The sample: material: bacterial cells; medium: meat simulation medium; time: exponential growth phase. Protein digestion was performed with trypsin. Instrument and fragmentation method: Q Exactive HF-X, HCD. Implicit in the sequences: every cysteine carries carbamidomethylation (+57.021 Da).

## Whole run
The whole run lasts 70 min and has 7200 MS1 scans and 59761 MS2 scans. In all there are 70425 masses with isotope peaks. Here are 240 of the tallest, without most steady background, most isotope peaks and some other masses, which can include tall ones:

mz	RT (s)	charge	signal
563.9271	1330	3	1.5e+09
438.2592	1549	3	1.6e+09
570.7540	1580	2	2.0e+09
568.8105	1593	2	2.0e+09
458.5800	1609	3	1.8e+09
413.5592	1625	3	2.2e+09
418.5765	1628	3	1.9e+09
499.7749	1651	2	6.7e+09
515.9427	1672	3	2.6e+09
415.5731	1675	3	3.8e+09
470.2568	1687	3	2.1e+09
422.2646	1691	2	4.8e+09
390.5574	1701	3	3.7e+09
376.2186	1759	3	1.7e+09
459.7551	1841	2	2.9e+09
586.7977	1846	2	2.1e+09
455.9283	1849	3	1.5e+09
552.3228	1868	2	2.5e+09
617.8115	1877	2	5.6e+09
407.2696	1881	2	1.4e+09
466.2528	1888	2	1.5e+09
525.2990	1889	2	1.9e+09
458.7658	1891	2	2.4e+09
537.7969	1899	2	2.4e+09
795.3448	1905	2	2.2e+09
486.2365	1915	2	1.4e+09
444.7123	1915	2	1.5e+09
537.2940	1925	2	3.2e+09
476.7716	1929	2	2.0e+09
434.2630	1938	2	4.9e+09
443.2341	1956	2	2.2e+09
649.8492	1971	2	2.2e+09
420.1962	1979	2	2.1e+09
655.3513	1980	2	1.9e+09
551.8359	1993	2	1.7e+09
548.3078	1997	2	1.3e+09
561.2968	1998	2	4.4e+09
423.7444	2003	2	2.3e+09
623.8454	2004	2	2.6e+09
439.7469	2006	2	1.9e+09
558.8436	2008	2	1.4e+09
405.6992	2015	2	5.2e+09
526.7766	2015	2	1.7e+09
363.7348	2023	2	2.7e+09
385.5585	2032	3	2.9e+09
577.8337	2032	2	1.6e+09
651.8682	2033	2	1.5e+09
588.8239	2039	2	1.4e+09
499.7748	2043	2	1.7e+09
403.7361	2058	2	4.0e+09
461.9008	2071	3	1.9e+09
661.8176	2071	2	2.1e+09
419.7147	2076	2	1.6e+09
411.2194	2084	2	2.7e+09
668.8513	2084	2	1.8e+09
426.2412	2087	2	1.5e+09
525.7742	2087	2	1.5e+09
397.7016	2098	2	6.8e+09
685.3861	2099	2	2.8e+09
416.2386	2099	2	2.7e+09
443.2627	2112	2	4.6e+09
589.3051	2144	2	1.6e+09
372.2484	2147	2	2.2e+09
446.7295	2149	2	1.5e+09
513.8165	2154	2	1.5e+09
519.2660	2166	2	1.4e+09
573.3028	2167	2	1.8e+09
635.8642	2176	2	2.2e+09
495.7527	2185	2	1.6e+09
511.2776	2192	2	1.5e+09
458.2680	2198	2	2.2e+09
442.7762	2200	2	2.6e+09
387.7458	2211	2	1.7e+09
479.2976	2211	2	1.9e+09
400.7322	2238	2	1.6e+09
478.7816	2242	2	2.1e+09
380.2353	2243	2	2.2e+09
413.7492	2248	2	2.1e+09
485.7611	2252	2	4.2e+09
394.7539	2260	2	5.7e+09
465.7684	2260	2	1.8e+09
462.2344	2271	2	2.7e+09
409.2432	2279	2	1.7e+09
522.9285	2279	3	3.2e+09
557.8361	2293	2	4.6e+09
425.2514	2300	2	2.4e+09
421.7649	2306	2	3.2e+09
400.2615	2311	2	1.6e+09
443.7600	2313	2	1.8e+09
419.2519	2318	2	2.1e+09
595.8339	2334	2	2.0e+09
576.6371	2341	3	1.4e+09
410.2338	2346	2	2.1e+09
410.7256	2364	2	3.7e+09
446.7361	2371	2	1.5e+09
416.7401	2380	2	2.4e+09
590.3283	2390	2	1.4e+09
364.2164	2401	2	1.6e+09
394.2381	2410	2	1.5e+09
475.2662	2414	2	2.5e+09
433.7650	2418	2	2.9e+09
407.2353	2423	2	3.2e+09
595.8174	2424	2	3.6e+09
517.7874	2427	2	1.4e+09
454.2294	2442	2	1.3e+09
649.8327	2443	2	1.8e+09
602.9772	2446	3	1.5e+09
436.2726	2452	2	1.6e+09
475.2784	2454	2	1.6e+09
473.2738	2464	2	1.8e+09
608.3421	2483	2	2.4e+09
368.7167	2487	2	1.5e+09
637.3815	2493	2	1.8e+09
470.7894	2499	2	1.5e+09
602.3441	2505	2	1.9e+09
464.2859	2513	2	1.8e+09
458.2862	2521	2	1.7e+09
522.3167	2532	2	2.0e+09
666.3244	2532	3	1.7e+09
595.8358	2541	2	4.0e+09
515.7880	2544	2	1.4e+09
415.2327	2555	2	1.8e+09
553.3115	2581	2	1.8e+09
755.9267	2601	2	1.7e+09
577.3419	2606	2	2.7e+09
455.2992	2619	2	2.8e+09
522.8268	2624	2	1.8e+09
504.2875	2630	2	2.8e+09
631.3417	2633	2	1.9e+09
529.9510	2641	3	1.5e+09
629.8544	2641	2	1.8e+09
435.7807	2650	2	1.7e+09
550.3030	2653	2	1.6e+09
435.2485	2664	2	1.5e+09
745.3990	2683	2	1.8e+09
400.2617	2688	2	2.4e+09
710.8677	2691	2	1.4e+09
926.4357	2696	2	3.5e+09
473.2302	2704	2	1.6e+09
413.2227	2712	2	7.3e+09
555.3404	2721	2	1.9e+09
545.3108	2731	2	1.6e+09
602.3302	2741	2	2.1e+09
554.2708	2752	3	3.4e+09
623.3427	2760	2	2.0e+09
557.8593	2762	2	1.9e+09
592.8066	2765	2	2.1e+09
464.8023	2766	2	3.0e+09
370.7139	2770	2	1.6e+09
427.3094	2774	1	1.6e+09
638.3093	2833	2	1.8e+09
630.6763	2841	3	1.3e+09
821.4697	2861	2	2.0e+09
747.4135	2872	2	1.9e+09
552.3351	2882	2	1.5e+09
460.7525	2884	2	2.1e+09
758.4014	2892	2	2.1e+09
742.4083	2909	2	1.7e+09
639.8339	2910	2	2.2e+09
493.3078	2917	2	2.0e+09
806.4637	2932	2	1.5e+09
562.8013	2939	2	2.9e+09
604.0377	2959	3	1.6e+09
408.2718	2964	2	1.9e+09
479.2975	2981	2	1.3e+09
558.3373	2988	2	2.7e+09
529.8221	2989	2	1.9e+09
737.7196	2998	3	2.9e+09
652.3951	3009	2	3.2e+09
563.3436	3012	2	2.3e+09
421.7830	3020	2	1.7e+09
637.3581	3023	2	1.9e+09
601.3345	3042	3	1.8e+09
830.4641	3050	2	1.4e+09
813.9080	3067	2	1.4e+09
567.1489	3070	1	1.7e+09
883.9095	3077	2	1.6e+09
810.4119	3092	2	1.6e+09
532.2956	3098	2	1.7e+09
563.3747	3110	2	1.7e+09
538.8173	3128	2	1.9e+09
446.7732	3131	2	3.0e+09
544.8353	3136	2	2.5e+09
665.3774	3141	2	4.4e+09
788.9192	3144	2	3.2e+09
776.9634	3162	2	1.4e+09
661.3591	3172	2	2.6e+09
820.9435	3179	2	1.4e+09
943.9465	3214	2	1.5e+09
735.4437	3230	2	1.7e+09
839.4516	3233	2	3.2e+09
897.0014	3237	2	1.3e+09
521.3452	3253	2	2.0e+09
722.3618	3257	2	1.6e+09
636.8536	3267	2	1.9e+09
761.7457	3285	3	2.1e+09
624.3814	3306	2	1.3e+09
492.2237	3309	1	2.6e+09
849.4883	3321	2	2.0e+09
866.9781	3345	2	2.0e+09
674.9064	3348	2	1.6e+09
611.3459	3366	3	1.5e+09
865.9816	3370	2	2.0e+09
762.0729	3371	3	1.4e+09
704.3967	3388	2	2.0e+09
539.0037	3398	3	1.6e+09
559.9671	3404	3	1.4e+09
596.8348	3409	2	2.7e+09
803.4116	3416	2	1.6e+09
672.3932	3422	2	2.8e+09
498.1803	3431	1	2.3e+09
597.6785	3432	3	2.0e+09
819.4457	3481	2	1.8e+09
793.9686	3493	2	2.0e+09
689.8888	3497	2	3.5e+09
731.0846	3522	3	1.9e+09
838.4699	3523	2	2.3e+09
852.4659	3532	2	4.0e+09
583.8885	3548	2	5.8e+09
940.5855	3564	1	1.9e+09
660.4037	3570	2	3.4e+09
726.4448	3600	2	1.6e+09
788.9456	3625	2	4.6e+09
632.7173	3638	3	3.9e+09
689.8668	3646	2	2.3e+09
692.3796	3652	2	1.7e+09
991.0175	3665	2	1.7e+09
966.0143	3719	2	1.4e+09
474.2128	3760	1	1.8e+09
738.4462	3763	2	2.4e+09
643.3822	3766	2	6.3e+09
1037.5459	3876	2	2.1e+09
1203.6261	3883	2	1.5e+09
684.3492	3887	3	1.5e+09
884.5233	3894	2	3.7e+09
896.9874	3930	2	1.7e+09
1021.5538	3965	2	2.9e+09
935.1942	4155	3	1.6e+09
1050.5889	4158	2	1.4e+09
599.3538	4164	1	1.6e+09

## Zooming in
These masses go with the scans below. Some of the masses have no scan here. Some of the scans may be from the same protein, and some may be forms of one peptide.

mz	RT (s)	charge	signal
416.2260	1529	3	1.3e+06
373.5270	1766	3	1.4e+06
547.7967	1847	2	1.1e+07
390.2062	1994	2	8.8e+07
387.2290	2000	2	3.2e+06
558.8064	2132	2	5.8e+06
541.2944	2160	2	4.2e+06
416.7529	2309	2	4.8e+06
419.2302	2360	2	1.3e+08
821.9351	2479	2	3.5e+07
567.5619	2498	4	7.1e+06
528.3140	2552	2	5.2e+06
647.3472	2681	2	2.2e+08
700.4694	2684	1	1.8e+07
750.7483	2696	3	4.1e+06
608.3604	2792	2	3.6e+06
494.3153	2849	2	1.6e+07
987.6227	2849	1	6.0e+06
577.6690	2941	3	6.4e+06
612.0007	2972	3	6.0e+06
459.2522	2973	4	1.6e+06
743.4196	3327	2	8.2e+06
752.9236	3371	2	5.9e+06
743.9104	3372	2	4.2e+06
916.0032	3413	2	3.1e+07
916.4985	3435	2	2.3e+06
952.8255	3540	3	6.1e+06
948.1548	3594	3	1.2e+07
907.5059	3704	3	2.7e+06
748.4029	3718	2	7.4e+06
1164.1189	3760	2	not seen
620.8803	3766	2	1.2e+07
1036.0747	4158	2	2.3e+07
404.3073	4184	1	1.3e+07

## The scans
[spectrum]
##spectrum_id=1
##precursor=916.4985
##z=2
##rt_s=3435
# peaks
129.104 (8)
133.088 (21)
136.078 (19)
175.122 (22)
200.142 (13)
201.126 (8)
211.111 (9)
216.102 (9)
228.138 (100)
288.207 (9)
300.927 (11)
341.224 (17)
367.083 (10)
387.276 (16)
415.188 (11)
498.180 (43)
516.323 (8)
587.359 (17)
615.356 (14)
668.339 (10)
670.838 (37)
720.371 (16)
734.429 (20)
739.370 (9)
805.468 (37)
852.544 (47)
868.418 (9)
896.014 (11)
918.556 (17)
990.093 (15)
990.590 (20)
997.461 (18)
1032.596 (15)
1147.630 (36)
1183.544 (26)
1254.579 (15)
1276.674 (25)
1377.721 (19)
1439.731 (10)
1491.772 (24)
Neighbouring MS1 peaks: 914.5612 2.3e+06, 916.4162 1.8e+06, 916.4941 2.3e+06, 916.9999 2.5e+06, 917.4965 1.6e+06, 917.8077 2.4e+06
Interpretation: ININTEN[Deamidated]NIAFAEVLR
Posterior probability: 95%
Close rivals: -
Protein: 2-deoxy-5-keto-D-gluconic acid 6-phosphate aldolase (fba, A0A1D2K7P8)
Annotated peaks:
175.122  y1
200.142  a2
211.111  b2-NH3
216.102  int NT
228.138  b2
288.207  y2
341.224  b3
387.276  y3
516.323  y4
587.359  y5
668.339  b6-NH3
734.429  y6
805.468  y7
918.556  y8
1032.596  y9
1147.630  y10
1276.674  y11
1377.721  y12
1491.772  y13

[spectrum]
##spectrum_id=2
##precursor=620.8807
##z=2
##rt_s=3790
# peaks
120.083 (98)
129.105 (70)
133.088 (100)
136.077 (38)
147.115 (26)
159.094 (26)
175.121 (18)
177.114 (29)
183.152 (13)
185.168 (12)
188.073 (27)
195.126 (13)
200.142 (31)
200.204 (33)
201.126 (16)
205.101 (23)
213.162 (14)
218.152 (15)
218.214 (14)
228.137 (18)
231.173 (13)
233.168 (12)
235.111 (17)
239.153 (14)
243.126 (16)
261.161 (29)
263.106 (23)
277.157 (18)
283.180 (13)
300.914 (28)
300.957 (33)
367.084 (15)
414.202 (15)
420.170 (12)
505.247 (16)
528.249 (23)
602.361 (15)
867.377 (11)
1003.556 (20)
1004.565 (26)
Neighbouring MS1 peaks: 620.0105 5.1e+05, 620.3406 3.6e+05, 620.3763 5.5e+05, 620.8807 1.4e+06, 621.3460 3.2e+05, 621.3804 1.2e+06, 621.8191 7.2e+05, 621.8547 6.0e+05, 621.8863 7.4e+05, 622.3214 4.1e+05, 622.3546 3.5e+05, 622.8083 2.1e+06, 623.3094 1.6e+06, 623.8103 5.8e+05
Interpretation: unidentified

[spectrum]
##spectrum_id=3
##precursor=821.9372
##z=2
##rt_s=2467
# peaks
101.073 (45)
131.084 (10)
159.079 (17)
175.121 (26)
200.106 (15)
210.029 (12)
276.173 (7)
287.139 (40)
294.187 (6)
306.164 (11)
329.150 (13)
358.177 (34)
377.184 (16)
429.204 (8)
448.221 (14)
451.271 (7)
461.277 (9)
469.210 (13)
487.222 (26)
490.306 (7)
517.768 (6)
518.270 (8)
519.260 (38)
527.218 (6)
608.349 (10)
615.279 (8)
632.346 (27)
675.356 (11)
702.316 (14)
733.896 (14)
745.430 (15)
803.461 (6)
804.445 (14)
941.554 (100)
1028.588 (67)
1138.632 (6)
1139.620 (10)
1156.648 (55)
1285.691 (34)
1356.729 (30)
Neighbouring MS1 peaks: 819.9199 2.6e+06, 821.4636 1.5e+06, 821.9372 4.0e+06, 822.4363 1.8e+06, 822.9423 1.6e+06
Interpretation: SAQAEQSPVIIAASDR
Posterior probability: 99%
Close rivals: -
Protein: 2-deoxy-5-keto-D-gluconic acid 6-phosphate aldolase (fba, A0A1D2K7P8)
Annotated peaks:
101.073  imm Q
131.084  a2
159.079  b2
175.121  y1
200.106  int AQ
287.139  b3
329.150  int QAE
358.177  b4
377.184  y3
448.221  y4
469.210  b5-H2O
487.222  b5
519.260  y5
615.279  b6
632.346  y6
702.316  b7
733.896  y14-H2O(2+)
745.430  y7
941.554  y9
1028.588  y10
1138.632  y11-H2O
1139.620  y11-NH3
1156.648  y11
1285.691  y12
1356.729  y13

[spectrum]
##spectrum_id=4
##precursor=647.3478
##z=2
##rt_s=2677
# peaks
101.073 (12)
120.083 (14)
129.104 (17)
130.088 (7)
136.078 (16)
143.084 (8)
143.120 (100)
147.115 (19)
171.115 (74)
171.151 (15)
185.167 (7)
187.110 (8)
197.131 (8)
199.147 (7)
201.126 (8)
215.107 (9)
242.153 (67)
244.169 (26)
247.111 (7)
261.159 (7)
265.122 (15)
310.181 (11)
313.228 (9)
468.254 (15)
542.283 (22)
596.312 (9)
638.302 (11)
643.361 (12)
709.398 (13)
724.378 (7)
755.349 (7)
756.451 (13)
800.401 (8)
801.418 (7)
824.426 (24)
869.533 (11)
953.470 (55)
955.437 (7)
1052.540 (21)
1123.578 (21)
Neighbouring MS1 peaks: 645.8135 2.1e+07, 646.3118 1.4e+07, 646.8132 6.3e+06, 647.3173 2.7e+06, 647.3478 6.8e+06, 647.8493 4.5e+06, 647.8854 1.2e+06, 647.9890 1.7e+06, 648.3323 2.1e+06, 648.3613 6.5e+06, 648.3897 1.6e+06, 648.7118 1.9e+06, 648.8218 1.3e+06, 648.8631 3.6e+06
Interpretation: GIAVEDLQSAYK
Posterior probability: 99%
Close rivals: -
Protein: Uncharacterized protein (BTBSAS_30072, A0A1D2K4H5)
Annotated peaks:
101.073  imm Q
129.104  y1-H2O
130.088  y1-NH3
136.078  imm Y
143.120  a2
147.115  y1
171.115  b2
242.153  b3
310.181  y2
468.254  y4
596.312  y5
709.398  y6
824.426  y7
953.470  y8
1052.540  y9
1123.578  y10

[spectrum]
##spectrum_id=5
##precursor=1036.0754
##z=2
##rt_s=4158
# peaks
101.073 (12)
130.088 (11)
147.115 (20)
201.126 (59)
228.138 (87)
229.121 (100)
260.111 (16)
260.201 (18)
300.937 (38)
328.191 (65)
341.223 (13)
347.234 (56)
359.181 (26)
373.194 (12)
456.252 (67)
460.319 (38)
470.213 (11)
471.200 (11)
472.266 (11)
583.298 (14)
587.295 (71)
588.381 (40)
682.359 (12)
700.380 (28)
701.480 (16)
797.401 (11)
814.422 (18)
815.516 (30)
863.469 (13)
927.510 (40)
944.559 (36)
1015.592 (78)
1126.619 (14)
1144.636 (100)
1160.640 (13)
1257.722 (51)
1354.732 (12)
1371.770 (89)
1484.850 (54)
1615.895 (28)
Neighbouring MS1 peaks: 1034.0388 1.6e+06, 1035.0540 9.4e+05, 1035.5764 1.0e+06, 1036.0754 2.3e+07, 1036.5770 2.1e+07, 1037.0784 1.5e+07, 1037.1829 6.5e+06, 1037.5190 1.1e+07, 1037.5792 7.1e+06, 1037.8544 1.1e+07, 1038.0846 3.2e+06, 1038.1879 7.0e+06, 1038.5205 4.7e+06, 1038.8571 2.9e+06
Interpretation: DIVQMLNLEAENIQLSLK
Posterior probability: 99%
Close rivals: -
Protein: Alkaline shock response membrane anchor protein AmaP (BTBSAS_120073, A0A1D2KWJ1)
Annotated peaks:
101.073  imm Q
130.088  y1-NH3
147.115  y1
201.126  a2
228.138  int VQ
229.121  b2
260.111  int QM
260.201  y2
328.191  b3
341.223  int IVQ
347.234  y3
359.181  int VQM
373.194  int QML
456.252  b4
460.319  y4
472.266  int IVQM
587.295  b5
588.381  y5
700.380  b6
797.401  b7-NH3
814.422  b7
815.516  y7
863.469  y15-H2O(2+)
927.510  b8
944.559  y8
1015.592  y9
1126.619  y10-H2O
1144.636  y10
1257.722  y11
1354.732  y12-NH3
1371.770  y12
1484.850  y13
1615.895  y14

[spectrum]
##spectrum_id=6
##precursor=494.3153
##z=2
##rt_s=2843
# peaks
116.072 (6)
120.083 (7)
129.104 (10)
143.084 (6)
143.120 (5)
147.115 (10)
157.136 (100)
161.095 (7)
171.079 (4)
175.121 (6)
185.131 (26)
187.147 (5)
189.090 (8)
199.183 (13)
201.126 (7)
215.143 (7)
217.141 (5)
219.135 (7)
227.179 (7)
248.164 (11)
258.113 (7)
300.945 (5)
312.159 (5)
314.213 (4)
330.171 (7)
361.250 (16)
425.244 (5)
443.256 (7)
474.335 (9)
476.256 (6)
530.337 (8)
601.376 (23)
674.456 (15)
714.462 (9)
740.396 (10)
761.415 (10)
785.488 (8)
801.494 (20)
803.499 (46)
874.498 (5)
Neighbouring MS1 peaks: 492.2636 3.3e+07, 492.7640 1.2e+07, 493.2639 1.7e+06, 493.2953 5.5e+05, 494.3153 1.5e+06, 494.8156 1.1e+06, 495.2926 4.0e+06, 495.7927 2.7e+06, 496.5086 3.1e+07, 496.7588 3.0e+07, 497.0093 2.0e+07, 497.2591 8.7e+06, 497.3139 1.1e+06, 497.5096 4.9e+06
Interpretation: AIESIILTK
Posterior probability: 99%
Close rivals: -
Protein: Alkaline shock response membrane anchor protein AmaP (BTBSAS_120073, A0A1D2KWJ1)
Annotated peaks:
129.104  y1-H2O
147.115  y1
157.136  a2
185.131  b2
187.147  int LT-CO
199.183  int II-CO
201.126  int SI
215.143  int LT
227.179  int II
248.164  y2
312.159  int IES-H2O
314.213  int SII
330.171  int IES
361.250  y3
443.256  int IESI
474.335  y4
674.456  y6
785.488  y7-H2O
803.499  y7
Probable second peptide in the scan: STSLAEIIR, 2+, precursor 495.29. Ions: y1 175.121, b2 189.090, y4 530.337, y5 601.376, y6 714.462, y7 801.494

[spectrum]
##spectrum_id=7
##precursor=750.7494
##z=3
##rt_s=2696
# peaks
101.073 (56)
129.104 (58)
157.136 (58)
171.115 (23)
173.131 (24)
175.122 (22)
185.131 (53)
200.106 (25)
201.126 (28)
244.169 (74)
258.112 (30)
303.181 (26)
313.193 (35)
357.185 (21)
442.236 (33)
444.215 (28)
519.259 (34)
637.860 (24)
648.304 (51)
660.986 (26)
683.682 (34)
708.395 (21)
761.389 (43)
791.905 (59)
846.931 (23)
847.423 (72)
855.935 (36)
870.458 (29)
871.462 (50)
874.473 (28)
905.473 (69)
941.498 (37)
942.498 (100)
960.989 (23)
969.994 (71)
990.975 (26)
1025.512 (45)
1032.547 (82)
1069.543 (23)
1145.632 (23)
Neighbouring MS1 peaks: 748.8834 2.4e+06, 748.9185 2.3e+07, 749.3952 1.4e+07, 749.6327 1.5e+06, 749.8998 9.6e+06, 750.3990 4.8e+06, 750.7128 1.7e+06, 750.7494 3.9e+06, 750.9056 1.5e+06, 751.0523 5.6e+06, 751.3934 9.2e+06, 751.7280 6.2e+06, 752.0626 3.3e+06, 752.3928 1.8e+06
Interpretation: KNPATMPAPVGEYSHVTIIPK
Posterior probability: 60%
Close rivals: -
Protein: RidA family protein (CNY62_07760, A0A1D2LKI5), if the peptide is right
Annotated peaks:
244.169  y2

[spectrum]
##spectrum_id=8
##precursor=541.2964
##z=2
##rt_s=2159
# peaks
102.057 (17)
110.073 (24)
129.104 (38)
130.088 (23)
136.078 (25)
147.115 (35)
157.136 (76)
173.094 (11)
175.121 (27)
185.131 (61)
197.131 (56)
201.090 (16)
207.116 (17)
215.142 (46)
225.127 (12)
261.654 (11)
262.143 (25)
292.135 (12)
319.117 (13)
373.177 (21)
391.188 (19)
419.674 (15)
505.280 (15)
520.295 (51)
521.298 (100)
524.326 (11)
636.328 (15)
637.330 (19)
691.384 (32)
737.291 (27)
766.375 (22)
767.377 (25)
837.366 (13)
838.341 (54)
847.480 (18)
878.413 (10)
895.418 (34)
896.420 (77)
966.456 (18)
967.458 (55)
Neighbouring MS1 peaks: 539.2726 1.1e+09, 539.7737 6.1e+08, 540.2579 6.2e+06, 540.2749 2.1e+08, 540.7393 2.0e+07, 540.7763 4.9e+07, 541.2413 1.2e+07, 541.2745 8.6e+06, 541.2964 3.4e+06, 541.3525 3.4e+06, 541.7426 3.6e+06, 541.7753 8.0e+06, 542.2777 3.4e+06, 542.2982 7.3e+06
Interpretation: YAGVSVGSVSR
Posterior probability: 45%
Close rivals: -
Protein: LacI family transcriptional regulator (CNY62_08045, A0A1D2KCZ1), if the peptide is right
Annotated peaks:
136.078  imm Y
175.121  y1
207.116  a2
292.135  b3
505.280  y5
691.384  y7

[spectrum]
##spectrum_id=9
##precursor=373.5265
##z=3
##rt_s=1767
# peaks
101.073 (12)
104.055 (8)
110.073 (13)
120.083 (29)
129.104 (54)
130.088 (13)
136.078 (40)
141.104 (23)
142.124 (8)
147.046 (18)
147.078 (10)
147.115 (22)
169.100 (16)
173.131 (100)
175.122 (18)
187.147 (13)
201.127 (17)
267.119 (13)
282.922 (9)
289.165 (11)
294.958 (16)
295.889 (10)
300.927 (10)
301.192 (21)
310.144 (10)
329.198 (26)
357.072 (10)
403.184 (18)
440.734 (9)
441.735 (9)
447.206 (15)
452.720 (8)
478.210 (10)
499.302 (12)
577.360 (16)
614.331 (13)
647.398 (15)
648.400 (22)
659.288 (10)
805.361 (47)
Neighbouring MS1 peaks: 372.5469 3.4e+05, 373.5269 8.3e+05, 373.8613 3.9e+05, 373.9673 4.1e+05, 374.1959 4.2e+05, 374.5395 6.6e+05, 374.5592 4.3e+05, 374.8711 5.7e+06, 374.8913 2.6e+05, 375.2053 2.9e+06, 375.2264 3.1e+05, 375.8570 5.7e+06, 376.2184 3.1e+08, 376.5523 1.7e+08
Interpretation: ITVDDKHYQ
Posterior probability: 99%
Close rivals: -
Protein: Alpha-S2-casein (CSN1S2, P02663, Bos taurus), a common contaminant
Annotated peaks:
101.073  imm Q
110.073  imm H
136.078  imm Y
147.078  y1
187.147  a2
310.144  y2
403.184  y6(2+)
447.206  y3
452.720  y7(2+)
805.361  y6

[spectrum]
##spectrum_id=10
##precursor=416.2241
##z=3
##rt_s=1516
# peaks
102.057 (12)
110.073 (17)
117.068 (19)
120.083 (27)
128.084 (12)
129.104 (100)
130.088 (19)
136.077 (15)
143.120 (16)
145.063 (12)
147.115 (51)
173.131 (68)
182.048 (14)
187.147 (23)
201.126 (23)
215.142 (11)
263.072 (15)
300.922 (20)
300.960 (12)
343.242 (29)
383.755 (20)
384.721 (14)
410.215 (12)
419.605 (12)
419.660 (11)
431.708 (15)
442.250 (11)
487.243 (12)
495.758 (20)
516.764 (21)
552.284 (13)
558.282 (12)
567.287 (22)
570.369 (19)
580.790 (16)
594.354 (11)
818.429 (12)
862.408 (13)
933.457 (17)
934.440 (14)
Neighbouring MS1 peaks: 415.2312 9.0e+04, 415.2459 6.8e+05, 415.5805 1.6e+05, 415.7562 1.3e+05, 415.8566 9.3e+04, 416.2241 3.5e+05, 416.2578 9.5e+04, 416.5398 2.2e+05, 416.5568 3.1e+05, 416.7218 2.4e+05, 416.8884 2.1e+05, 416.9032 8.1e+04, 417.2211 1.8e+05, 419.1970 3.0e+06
Interpretation: ITVDDKHYQK
Posterior probability: 99%
Close rivals: -
Protein: Alpha-S2-casein (CSN1S2, P02663, Bos taurus), a common contaminant
Annotated peaks:
110.073  imm H
129.104  y1-H2O
130.088  y1-NH3
136.077  imm Y
147.115  y1
187.147  a2
215.142  b2
516.764  y8(2+)
558.282  y9-H2O(2+)
567.287  y9(2+)
818.429  y6
933.457  y7

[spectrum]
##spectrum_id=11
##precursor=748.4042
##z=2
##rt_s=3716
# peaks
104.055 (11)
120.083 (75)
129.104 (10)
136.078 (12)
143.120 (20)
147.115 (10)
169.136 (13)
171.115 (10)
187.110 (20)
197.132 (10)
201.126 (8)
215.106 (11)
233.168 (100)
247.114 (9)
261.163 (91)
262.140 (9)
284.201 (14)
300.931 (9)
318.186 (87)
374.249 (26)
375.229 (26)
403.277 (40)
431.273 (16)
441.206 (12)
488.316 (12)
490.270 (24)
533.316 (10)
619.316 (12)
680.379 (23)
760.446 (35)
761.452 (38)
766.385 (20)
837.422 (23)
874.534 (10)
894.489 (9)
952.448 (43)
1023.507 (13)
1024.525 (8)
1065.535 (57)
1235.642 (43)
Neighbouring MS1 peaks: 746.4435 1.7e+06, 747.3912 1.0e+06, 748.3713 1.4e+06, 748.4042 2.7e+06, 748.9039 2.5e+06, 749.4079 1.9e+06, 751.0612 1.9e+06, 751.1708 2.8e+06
Interpretation: FLGILDAFETQNK
Posterior probability: 99%
Close rivals: -
Protein: LacI family transcriptional regulator (CNY62_08045, A0A1D2KCZ1)
Annotated peaks:
120.083  imm F
129.104  y1-H2O
143.120  int LG-CO
147.115  y1
171.115  int LG
233.168  a2
261.163  b2
284.201  int LGI
318.186  b3
403.277  a4
431.273  b4
490.270  y4
619.316  y5
766.385  y6
837.422  y7
952.448  y8
1065.535  y9
1235.642  b11

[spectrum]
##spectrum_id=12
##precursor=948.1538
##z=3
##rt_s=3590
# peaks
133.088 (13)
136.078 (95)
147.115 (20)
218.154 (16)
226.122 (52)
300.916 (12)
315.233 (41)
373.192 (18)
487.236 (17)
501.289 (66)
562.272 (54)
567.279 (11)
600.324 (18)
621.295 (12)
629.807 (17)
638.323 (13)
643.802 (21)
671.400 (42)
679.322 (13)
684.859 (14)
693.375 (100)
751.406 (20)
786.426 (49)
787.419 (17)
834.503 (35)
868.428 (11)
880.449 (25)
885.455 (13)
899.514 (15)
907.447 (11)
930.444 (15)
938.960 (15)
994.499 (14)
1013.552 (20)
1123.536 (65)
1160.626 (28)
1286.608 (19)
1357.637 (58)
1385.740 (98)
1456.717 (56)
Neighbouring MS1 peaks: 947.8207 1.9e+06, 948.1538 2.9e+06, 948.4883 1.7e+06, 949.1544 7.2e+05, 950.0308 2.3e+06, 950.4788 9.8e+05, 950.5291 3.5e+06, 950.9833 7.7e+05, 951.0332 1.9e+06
Interpretation: AMLNHALENEYAVPQFNLN[Deamidated]GLPWAK selected as M+1
Posterior probability: 90%
Close rivals: -
Protein: 2-deoxy-5-keto-D-gluconic acid 6-phosphate aldolase (fba, A0A1D2K7P8)
Annotated peaks:
136.078  imm Y
147.115  y1
218.154  y2
226.122  int PQ
373.192  int PQF
487.236  int PQFN
501.289  y4
562.272  b10(2+)
567.279  b5
600.324  int PQFNL
621.295  b6-NH3
638.323  b6
643.802  b11(2+)
671.400  y6
679.322  b12(2+)
684.859  y12-NH3(2+)
693.375  y12(2+)
751.406  b7
786.426  y7
880.449  b8
899.514  y8
994.499  b9
1013.552  y9
1123.536  b10
1160.626  y10
1286.608  b11
1357.637  b12
1385.740  y12
1456.717  b13

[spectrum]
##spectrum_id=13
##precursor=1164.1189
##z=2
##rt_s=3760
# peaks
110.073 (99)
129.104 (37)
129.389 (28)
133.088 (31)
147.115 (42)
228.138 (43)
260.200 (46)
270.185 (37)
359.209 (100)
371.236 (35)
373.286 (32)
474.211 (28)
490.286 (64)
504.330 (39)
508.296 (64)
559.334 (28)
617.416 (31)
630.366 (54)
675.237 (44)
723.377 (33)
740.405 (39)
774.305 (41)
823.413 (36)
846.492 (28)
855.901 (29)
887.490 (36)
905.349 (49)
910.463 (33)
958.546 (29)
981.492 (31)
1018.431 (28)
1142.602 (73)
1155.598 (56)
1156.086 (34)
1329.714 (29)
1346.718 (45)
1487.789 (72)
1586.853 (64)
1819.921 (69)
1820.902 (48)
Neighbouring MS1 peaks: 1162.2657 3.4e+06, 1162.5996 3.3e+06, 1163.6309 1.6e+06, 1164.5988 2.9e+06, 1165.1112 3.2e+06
Interpretation: unassigned

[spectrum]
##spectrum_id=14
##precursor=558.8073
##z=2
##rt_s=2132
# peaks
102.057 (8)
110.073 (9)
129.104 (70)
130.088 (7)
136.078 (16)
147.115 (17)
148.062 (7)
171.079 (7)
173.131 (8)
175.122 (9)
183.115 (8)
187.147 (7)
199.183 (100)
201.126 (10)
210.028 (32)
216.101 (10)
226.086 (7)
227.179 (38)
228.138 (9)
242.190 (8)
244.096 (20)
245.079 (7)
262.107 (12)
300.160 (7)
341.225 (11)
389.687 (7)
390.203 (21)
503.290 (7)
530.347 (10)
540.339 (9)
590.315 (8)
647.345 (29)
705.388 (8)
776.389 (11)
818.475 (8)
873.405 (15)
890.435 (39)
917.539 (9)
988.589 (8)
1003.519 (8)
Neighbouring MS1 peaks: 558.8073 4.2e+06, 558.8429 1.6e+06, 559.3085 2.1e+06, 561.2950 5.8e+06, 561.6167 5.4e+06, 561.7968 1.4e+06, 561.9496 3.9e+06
Interpretation: LLNEGSLKNE
Posterior probability: 99%
Close rivals: -
Protein: MarR family transcriptional regulator (BTBSAS_110052, A0A1D2KYV2)
Annotated peaks:
102.057  imm E
148.062  y1
173.131  int SL-CO
183.115  int SL-H2O
199.183  a2
201.126  int SL
227.179  b2
228.138  int LN
242.190  int LK
244.096  y2-H2O
245.079  y2-NH3
262.107  y2
341.225  b3
390.203  y3
503.290  y4
647.345  y6
776.389  y7
873.405  y8-NH3
890.435  y8
1003.519  y9

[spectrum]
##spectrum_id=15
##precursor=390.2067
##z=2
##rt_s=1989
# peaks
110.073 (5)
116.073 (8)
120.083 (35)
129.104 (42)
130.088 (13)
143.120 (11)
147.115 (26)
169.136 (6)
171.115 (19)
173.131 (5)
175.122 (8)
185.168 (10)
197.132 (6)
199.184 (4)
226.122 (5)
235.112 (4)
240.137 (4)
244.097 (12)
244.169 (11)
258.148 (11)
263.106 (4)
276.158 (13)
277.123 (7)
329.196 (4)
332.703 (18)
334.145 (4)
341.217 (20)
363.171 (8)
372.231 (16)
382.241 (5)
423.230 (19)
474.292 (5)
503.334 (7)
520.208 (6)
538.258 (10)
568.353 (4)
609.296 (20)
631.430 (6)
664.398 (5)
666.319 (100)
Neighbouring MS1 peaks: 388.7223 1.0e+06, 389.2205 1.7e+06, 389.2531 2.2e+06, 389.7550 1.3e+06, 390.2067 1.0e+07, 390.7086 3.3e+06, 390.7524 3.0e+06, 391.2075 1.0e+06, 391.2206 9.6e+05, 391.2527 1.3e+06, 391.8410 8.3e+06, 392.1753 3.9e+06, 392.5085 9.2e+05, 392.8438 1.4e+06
Interpretation: LGADFEK
Posterior probability: 99%
Close rivals: -
Protein: Uncharacterized protein (BTBSAS_30072, A0A1D2K4H5)
Annotated peaks:
120.083  imm F
129.104  y1-H2O
130.088  y1-NH3
143.120  a2
147.115  y1
171.115  b2
235.112  int DF-CO
244.097  int GAD
258.148  y2-H2O
263.106  int DF
276.158  y2
277.123  int FE
334.145  int ADF
423.230  y3
538.258  y4
609.296  y5
666.319  y6

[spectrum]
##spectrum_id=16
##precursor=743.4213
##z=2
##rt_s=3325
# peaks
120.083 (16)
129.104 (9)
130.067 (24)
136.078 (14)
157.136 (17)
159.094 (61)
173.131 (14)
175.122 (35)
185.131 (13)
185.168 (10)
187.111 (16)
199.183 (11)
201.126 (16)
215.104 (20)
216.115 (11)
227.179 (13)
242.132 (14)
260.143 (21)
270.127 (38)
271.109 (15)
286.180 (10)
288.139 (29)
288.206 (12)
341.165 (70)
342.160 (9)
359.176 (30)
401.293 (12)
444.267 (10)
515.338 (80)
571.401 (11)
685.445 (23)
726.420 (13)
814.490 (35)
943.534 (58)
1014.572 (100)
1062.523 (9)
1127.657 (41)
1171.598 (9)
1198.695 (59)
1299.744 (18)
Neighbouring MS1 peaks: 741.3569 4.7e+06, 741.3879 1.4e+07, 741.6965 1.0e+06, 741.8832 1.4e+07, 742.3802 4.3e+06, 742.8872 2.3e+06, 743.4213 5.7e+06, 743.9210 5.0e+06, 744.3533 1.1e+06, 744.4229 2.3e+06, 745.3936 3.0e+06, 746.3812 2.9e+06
Interpretation: WTALAEENGLLLR
Posterior probability: 99%
Close rivals: -
Protein: Pseudouridine synthase (yjbO, A0A2X0QQA0)
Annotated peaks:
157.136  int AL-CO
159.094  imm W
175.122  y1
185.131  int AL
199.183  int LL-CO
227.179  int LL
260.143  a2
270.127  b2-H2O
286.180  int TAL
288.139  b2
288.206  y2
341.165  b3-H2O
359.176  b3
401.293  y3
571.401  y5
685.445  y6
814.490  y7
943.534  y8
1014.572  y9
1127.657  y10
1198.695  y11
1299.744  y12

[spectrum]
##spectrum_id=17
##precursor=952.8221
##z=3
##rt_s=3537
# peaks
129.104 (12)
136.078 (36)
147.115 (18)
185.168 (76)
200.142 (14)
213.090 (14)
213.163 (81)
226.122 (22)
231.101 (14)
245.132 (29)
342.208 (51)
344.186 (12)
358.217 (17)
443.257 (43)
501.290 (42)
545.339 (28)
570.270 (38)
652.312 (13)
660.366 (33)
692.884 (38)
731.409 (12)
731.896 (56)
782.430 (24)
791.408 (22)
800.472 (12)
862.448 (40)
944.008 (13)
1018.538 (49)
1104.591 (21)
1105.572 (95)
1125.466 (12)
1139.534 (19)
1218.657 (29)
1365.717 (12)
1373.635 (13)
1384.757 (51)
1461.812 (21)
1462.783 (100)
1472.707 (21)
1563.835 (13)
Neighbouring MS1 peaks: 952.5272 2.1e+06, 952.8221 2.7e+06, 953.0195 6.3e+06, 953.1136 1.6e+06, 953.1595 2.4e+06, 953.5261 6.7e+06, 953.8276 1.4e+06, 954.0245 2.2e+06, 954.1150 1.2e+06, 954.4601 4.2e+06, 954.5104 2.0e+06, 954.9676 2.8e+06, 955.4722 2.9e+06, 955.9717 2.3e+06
Interpretation: AM[Oxidation]LNHALENEYAVPQFNLNGLPWAK
Posterior probability: 60%
Close rivals: -
Protein: 2-deoxy-5-keto-D-gluconic acid 6-phosphate aldolase (fba, A0A1D2K7P8), if the peptide is right
Annotated peaks:
129.104  y1-H2O
136.078  imm Y
147.115  y1
200.142  y2-H2O
501.290  y4
570.270  b10(2+)
692.884  y12(2+)
1139.534  b10
1373.635  b12
1384.757  y12
1472.707  b13

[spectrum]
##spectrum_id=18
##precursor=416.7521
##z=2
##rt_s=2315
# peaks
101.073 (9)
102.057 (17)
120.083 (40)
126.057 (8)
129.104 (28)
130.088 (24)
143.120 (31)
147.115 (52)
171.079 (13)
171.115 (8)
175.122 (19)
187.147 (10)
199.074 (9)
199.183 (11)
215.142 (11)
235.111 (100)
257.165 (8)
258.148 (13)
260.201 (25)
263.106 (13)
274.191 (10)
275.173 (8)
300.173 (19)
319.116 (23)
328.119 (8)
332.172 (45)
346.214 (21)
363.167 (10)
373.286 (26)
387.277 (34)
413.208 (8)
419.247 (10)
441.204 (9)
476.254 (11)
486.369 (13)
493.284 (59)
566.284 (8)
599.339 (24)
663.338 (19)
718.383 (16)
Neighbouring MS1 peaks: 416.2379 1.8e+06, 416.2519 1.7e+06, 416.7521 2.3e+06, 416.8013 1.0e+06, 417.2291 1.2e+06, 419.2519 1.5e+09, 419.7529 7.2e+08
Interpretation: ESEILIK selected as M+1
Posterior probability: 98%
Close rivals: -
Protein: MarR family transcriptional regulator (BTBSAS_110052, A0A1D2KYV2)
Annotated peaks:
102.057  a1
130.088  y1-NH3
147.115  y1
199.074  b2-H2O
260.201  y2
328.119  b3-H2O
373.286  y3
441.204  b4-H2O
486.369  y4

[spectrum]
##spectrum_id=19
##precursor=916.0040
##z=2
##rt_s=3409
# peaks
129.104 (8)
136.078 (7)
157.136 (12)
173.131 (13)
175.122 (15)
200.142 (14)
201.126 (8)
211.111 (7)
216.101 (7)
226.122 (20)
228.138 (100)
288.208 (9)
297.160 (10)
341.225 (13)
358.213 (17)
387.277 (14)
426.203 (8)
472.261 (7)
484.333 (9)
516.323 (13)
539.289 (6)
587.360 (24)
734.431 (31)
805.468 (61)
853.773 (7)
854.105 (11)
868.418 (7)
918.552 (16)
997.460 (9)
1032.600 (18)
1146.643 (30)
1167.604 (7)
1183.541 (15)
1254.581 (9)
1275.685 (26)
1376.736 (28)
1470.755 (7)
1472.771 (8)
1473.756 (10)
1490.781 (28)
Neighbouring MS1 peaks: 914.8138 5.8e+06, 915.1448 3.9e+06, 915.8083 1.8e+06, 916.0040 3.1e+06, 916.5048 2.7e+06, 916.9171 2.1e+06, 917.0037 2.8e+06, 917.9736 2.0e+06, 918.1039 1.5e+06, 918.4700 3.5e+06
Against scan 1, the neutral mass is about 0.99 Da lighter. Shared peaks include scan 1's y2, y3, y4, y5, y6, y7, y8 and y9. Moved by the same mass: scan 1's y10 to 1146.643, y11 to 1275.685, y12 to 1376.736, y13 to 1490.781.
Interpretation: ININTENNIAFAEVLR
Posterior probability: 99%
Close rivals: -
Protein: 2-deoxy-5-keto-D-gluconic acid 6-phosphate aldolase (fba, A0A1D2K7P8)
Annotated peaks:
175.122  y1
200.142  a2
211.111  b2-NH3
216.101  int NT
228.138  b2
288.208  y2
341.225  b3
387.277  y3
516.323  y4
539.289  b5-NH3
587.360  y5
734.431  y6
805.468  y7
918.552  y8
1032.600  y9
1146.643  y10
1275.685  y11
1376.736  y12
1472.771  y13-H2O
1473.756  y13-NH3
1490.781  y13
Probable second peptide in the scan: ADIDYAWEEADTTFGK, 2+, precursor 916.41. Ions: y8 868.418, y9 997.460, y10 1183.541, y11 1254.581

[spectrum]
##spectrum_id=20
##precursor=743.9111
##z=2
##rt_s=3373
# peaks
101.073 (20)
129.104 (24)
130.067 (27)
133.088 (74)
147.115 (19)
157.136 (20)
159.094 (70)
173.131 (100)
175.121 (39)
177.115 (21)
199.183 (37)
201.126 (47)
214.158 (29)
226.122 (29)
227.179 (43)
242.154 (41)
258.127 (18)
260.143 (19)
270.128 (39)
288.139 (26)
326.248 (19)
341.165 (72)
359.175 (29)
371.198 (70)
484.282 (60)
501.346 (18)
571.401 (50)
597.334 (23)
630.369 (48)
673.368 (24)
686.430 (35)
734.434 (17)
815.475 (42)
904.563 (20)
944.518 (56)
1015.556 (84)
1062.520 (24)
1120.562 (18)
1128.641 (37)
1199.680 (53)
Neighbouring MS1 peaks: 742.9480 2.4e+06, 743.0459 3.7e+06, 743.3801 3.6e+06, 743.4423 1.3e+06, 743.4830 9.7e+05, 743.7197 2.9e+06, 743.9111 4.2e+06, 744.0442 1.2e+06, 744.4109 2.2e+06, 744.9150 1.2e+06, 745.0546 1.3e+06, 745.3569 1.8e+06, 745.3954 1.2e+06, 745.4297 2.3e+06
Against scan 16, this peptide measures about 0.98 Da heavier. The peaks in common include scan 16's b2, b3, y1 and y5. Shifted by that mass: that scan's y6 to 686.430, y7 to 815.475, y8 to 944.518, y9 to 1015.556, y10 to 1128.641.
Interpretation: WTALAEEN[Deamidated]GLLLR
Posterior probability: 99%
Close rivals: -
Protein: Pseudouridine synthase (yjbO, A0A2X0QQA0)
Annotated peaks:
159.094  imm W
175.121  y1
199.183  int LL-CO
227.179  int LL
260.143  a2
270.128  b2-H2O
288.139  b2
341.165  b3-H2O
359.175  b3
571.401  y5
686.430  y6
815.475  y7
944.518  y8
1015.556  y9
1128.641  y10
1199.680  y11

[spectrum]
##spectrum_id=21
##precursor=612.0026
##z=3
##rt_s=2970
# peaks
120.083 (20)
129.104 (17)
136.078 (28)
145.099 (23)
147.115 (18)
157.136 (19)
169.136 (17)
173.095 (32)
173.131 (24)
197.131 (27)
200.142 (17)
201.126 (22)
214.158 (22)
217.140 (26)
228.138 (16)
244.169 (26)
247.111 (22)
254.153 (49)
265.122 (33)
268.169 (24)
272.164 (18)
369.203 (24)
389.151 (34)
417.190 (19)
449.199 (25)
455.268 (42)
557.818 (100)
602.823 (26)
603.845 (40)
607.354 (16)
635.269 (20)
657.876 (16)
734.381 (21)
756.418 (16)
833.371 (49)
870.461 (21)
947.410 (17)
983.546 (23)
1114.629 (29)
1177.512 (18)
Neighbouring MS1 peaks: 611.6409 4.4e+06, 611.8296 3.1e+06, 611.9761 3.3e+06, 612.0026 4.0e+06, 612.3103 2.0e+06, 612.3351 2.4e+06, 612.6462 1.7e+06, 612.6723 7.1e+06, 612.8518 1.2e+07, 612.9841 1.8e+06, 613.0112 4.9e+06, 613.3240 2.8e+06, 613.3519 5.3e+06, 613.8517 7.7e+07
Interpretation: EYNITVPVALHLDHGR
Posterior probability: 90%
Close rivals: -
Protein: 2-deoxy-5-keto-D-gluconic acid 6-phosphate aldolase (fba, A0A1D2K7P8)
Annotated peaks:
136.078  imm Y
265.122  a2
268.169  int PVA
369.203  y3
389.151  b3-H2O
557.818  y10(2+)
607.354  y11(2+)
657.876  y12(2+)
734.381  y6
1114.629  y10

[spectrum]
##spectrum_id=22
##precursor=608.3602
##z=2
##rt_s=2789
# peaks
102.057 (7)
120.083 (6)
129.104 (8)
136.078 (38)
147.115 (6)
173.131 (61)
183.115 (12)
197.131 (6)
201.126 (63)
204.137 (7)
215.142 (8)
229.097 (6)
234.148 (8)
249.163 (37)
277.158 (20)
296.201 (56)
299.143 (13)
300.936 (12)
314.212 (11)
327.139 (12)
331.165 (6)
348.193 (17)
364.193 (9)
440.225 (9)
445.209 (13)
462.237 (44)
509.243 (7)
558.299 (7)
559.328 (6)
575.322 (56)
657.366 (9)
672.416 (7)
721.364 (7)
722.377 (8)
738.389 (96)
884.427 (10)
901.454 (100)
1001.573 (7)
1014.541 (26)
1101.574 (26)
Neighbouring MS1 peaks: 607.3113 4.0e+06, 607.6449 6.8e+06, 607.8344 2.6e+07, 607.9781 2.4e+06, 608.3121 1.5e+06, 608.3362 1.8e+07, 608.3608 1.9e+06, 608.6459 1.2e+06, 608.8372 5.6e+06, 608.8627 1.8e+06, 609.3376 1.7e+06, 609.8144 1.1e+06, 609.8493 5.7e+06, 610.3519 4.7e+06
Interpretation: LTVTEIGNQLK
Posterior probability: 85%
Close rivals: -
Protein: MarR family transcriptional regulator (BTBSAS_110052, A0A1D2KYV2)
Annotated peaks:
102.057  imm E
129.104  y1-H2O
147.115  y1
197.131  b2-H2O
215.142  b2
296.201  b3-H2O
314.212  b3
559.328  y5
672.416  y6
1001.573  y9
Probable second peptide in the scan: LSIYYLNNSK, 2+, precursor 607.84. Ions: b2 201.126, y2 234.148, y3 348.193, y4 462.237, y5 575.322, y6 738.389, y7 901.454, y8 1014.541, y9 1101.574

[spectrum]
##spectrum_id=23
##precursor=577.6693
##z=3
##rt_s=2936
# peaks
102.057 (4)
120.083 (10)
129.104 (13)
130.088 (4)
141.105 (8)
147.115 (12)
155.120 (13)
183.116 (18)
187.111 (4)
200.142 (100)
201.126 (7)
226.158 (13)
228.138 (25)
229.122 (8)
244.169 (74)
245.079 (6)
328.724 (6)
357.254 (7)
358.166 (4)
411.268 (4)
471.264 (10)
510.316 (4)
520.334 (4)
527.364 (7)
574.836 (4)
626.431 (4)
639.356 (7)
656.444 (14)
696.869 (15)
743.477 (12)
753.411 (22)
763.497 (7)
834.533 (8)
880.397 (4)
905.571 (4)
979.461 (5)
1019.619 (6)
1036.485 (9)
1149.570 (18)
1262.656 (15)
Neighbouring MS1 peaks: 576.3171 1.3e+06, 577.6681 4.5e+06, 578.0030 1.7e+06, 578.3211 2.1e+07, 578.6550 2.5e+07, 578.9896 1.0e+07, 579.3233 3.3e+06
Interpretation: QKQFLEDVSPTVIVK
Posterior probability: 60%
Close rivals: -
Protein: Alkaline shock response membrane anchor protein AmaP (BTBSAS_120073, A0A1D2KWJ1), if the peptide is right
Annotated peaks:
120.083  imm F
130.088  y1-NH3
147.115  y1
328.724  y6(2+)
656.444  y6
743.477  y7

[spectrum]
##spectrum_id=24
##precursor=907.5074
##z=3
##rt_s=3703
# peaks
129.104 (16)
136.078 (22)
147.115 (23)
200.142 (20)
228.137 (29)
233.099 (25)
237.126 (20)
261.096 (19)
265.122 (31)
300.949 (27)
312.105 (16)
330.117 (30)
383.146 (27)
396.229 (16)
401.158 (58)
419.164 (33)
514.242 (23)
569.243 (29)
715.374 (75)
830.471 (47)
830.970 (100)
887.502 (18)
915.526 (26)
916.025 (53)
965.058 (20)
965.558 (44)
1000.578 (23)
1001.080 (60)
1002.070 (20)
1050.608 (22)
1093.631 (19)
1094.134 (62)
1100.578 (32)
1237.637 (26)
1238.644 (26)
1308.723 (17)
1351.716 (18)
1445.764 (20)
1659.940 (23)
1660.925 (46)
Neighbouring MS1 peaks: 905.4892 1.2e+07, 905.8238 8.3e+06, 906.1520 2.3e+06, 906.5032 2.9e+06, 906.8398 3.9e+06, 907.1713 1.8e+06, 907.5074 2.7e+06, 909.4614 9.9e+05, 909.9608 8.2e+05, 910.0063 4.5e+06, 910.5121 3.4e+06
Interpretation: EMSAISVAVGIPLVLHGASGIPEDQVK selected as M+3
Posterior probability: 90%
Close rivals: -
Protein: 2-deoxy-5-keto-D-gluconic acid 6-phosphate aldolase (fba, A0A1D2K7P8)
Annotated peaks:
129.104  y1-H2O
147.115  y1
228.137  int AVG
233.099  a2
261.096  b2
330.117  b3-H2O
401.158  b4-H2O
419.164  b4
514.242  b5-H2O
715.374  y6
830.471  y16(2+)
830.970  y16(2+) iso1
915.526  y18(2+)
916.025  y18(2+) iso1
965.058  y19(2+)
965.558  y19(2+) iso1
1000.578  y20(2+)
1001.080  y20(2+) iso1
1002.070  b21(2+)
1093.631  y22(2+)
1094.134  y22(2+) iso1
1100.578  y11
1237.637  y12
1238.644  y12 iso1
1659.940  y16

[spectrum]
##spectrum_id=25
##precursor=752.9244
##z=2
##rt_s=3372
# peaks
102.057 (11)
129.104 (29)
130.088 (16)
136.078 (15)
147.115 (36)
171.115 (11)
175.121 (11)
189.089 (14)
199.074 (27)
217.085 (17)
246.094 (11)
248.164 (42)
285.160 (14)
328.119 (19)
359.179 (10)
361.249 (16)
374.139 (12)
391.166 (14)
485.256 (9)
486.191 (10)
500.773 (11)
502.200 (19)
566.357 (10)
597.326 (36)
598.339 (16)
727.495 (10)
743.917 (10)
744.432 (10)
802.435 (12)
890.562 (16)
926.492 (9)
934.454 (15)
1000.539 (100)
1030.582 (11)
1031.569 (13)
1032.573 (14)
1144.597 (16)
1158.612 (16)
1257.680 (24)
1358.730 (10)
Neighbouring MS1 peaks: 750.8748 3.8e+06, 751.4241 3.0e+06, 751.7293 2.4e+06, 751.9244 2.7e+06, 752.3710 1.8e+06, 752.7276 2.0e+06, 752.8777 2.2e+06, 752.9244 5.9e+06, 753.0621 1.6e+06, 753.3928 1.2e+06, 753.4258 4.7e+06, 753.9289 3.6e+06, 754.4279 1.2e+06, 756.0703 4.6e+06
Interpretation: [Gln->pyro-Glu]-QFDQLYRPILTK
Posterior probability: 99%
Close rivals: -
Protein: MarR family transcriptional regulator (BTBSAS_110052, A0A1D2KYV2)
Annotated peaks:
129.104  y1-H2O
130.088  y1-NH3
136.078  imm Y
147.115  y1
248.164  y2
361.249  y3
374.139  b3
391.166  int FDQ
502.200  b4
566.357  y9(2+)
727.495  y6
743.917  parent-H2O(2+)
890.562  y7
934.454  b7
1144.597  b9
1257.680  b10
1358.730  b11
Probable second peptide in the scan: DTEGTPTGFLFYR, 2+, precursor 752.37. Ions: y1 175.121, b2 217.085, y3 485.256, y6 802.435, y8 1000.539, y10 1158.612

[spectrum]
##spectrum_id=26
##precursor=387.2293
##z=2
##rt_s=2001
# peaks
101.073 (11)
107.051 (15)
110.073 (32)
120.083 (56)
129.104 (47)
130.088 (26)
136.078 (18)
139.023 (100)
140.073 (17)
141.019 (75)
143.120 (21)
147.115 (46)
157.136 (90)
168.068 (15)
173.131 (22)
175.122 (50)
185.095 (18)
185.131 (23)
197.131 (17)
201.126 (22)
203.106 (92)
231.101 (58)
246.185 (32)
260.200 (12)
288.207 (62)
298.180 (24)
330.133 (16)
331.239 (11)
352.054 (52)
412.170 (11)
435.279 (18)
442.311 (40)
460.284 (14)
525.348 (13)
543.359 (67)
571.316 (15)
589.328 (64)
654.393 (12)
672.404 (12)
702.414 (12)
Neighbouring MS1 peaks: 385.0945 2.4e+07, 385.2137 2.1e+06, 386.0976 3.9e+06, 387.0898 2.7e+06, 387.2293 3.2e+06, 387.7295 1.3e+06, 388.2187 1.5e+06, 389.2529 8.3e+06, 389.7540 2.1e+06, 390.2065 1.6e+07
Interpretation: ALEEALK
Posterior probability: 95%
Close rivals: -
Protein: MarR family transcriptional regulator (BTBSAS_110052, A0A1D2KYV2)
Annotated peaks:
129.104  y1-H2O
130.088  y1-NH3
147.115  y1
157.136  a2
185.131  b2
260.200  y2
330.133  int EEA
331.239  y3
460.284  y4
571.316  y5-H2O
589.328  y5
702.414  y6

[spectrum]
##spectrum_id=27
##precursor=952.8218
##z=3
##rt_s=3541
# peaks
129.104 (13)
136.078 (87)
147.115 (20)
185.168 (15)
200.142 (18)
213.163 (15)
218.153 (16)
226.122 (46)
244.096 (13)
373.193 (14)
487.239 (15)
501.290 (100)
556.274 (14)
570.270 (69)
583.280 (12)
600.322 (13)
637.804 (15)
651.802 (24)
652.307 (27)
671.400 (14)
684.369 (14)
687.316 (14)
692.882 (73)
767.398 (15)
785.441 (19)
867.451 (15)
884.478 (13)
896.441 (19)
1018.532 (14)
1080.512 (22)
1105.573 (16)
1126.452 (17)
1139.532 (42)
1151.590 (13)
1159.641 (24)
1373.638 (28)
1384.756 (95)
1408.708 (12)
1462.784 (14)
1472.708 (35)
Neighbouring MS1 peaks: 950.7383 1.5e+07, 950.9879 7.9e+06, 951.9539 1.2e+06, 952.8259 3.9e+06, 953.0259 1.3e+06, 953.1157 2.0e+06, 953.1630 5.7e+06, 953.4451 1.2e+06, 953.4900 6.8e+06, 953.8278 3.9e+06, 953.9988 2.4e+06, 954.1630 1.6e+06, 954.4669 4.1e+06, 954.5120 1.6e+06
Interpretation: AM[Oxidation]LNHALENEYAVPQFNLNGLPWAK
Posterior probability: 99%
Close rivals: -
Protein: 2-deoxy-5-keto-D-gluconic acid 6-phosphate aldolase (fba, A0A1D2K7P8)
Annotated peaks:
129.104  y1-H2O
136.078  imm Y
147.115  y1
200.142  y2-H2O
218.153  y2
226.122  int PQ
244.096  int EN
373.193  int PQF
487.239  int PQFN
501.290  y4
570.270  b10(2+)
583.280  b5
600.322  int PQFNL
651.802  b11(2+)
652.307  b11(2+) iso1
671.400  y6
684.369  y12-NH3(2+)
687.316  b12(2+)
692.882  y12(2+)
767.398  b7
785.441  y7
896.441  b8
1139.532  b10
1159.641  y10
1373.638  b12
1384.756  y12
1408.708  b13-CH4SO
1472.708  b13

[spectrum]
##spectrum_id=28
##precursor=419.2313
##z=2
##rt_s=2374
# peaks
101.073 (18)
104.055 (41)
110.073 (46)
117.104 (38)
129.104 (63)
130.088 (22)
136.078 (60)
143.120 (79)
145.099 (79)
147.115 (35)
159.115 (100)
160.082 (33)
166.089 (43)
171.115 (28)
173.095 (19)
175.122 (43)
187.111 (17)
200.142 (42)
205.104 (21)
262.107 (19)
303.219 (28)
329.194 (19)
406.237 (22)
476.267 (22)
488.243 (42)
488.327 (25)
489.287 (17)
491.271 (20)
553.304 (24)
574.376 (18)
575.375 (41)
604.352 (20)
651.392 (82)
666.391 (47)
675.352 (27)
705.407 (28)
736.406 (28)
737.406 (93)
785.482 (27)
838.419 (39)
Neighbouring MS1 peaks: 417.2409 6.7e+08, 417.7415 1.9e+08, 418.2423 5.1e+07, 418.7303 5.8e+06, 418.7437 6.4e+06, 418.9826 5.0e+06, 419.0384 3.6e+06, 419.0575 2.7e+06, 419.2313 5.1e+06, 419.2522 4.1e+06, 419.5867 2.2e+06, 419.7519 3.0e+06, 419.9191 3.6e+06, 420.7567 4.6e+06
Interpretation: MTIVNMK selected as M+1
Posterior probability: 80%
Close rivals: -
Protein: 2-deoxy-5-keto-D-gluconic acid 6-phosphate aldolase (fba, A0A1D2K7P8), if the peptide is right
Annotated peaks:
104.055  imm M
130.088  y1-NH3
147.115  y1
205.104  a2
491.271  y4
604.352  y5
705.407  y6

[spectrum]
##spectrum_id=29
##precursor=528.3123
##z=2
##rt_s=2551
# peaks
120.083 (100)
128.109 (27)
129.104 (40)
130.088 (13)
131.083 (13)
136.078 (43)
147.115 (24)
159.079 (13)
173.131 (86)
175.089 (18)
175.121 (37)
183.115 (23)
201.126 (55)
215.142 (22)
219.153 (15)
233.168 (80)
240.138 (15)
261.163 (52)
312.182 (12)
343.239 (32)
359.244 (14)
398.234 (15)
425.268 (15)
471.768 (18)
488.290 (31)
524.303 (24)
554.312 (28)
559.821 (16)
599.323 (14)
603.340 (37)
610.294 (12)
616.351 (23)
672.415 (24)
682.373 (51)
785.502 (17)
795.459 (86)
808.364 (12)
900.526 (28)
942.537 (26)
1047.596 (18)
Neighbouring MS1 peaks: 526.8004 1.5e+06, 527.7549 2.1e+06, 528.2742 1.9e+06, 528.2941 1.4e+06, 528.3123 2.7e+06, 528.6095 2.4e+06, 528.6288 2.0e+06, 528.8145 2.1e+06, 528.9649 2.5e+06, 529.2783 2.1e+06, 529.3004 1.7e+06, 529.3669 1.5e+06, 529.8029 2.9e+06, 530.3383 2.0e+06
Interpretation: IFLQELHR
Posterior probability: 99%
Close rivals: -
Protein: Alkaline shock response membrane anchor protein AmaP (BTBSAS_120073, A0A1D2KWJ1)
Annotated peaks:
120.083  imm F
175.121  y1
233.168  a2
261.163  b2
312.182  y2
398.234  y6(2+)
425.268  y3
471.768  y7(2+)
554.312  y4
682.373  y5
795.459  y6
942.537  y7

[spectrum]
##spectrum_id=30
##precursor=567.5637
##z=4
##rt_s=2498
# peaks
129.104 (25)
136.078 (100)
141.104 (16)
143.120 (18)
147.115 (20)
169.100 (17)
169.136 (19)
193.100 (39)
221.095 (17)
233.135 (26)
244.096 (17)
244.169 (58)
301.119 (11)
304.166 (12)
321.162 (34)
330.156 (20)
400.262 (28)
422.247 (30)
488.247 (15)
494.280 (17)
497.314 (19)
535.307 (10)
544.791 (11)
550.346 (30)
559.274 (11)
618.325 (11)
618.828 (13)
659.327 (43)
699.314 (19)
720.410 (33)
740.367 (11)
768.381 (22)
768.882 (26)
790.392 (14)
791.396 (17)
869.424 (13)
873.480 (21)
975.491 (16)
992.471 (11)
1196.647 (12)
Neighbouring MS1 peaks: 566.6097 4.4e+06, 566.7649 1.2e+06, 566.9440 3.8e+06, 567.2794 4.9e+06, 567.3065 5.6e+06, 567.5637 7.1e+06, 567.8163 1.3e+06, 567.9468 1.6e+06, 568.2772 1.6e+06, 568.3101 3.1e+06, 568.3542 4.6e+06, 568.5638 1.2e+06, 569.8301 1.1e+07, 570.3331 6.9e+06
Interpretation: KNPATM[Oxidation]PAPVGEYSHVTIIPK selected as M+1
Posterior probability: 60%
Close rivals: -
Protein: RidA family protein (CNY62_07760, A0A1D2LKI5), if the peptide is right
Annotated peaks:
129.104  y1-H2O
136.078  imm Y
147.115  y1
244.169  y2
321.162  b6-H2O(2+)
422.247  int PAPVG
494.280  b5-H2O
659.327  b6
720.410  y13(2+)

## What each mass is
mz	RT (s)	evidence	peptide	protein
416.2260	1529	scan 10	ITVDDKHYQK	CSN1S2 of Bos taurus, a contaminant
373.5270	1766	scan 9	ITVDDKHYQ	CSN1S2 of Bos taurus, a contaminant
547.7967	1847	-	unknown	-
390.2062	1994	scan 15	LGADFEK	Uncharacterized protein (A0A1D2K4H5)
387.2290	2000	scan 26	ALEEALK	MarR family transcriptional regulator (A0A1D2KYV2)
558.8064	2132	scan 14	LLNEGSLKNE	MarR family transcriptional regulator (A0A1D2KYV2)
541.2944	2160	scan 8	YAGVSVGSVSR (only a guess)	LacI family transcriptional regulator (A0A1D2KCZ1), if the peptide is right
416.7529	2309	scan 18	ESEILIK selected as M+1	MarR family transcriptional regulator (A0A1D2KYV2)
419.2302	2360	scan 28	MTIVNMK selected as M+1 (uncertain)	fba, if the peptide is right
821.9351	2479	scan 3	SAQAEQSPVIIAASDR	fba
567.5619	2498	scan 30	KNPATM[Oxidation]PAPVGEYSHVTIIPK selected as M+1 (uncertain)	RidA family protein (A0A1D2LKI5), if the peptide is right
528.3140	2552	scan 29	IFLQELHR	Alkaline shock response membrane anchor protein AmaP (A0A1D2KWJ1)
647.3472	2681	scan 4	GIAVEDLQSAYK	Uncharacterized protein (A0A1D2K4H5)
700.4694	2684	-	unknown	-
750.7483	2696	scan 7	KNPATMPAPVGEYSHVTIIPK (uncertain)	RidA family protein (A0A1D2LKI5), if the peptide is right
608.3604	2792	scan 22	LTVTEIGNQLK	MarR family transcriptional regulator (A0A1D2KYV2)
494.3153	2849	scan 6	AIESIILTK	Alkaline shock response membrane anchor protein AmaP (A0A1D2KWJ1)
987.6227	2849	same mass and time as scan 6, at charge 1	AIESIILTK	Alkaline shock response membrane anchor protein AmaP (A0A1D2KWJ1)
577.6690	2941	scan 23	QKQFLEDVSPTVIVK (uncertain)	Alkaline shock response membrane anchor protein AmaP (A0A1D2KWJ1), if the peptide is right
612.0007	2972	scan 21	EYNITVPVALHLDHGR	fba
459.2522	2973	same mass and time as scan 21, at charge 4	EYNITVPVALHLDHGR	fba
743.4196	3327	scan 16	WTALAEENGLLLR	yjbO
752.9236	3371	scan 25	[Gln->pyro-Glu]-QFDQLYRPILTK	MarR family transcriptional regulator (A0A1D2KYV2)
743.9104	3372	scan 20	WTALAEEN[Deamidated]GLLLR	yjbO
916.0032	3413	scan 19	ININTENNIAFAEVLR	fba
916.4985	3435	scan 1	ININTEN[Deamidated]NIAFAEVLR	fba
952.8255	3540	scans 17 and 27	AM[Oxidation]LNHALENEYAVPQFNLNGLPWAK	fba
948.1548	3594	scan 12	AMLNHALENEYAVPQFNLN[Deamidated]GLPWAK selected as M+1	fba
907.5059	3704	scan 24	EMSAISVAVGIPLVLHGASGIPEDQVK selected as M+3	fba
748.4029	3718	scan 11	FLGILDAFETQNK	LacI family transcriptional regulator (A0A1D2KCZ1)
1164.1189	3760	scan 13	unknown	-
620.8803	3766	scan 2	unknown	-
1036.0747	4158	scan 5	DIVQMLNLEAENIQLSLK	Alkaline shock response membrane anchor protein AmaP (A0A1D2KWJ1)
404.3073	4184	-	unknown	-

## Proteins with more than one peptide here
- Scans 1, 3, 12, 19, 21, 24 and 27: 5 peptides of 2-deoxy-5-keto-D-gluconic acid 6-phosphate aldolase (fba, A0A1D2K7P8). These scans cover residues 8-32, 37-52, 73-88, 193-219 and 229-244 of its 284 residues. Scans 17 and 28 may belong here too.
- Scans 4 and 15: 2 peptides of Uncharacterized protein (BTBSAS_30072, A0A1D2K4H5). These scans cover residues 34-45 and 60-66 of its 89 residues.
- Scans 5, 6 and 29: 3 peptides of Alkaline shock response membrane anchor protein AmaP (BTBSAS_120073, A0A1D2KWJ1). These scans cover residues 98-106 and 149-174 of its 189 residues. Scan 23 may belong here too.
- Scans 9 and 10: 2 peptides of Alpha-S2-casein (CSN1S2, P02663, Bos taurus), a common contaminant. These scans cover residues 86-95 of its 222 residues.
- Scans 14, 18, 22, 25 and 26: 5 peptides of MarR family transcriptional regulator (BTBSAS_110052, A0A1D2KYV2). These scans cover residues 17-28, 48-58, 99-105, 122-128 and 135-144 of its 144 residues.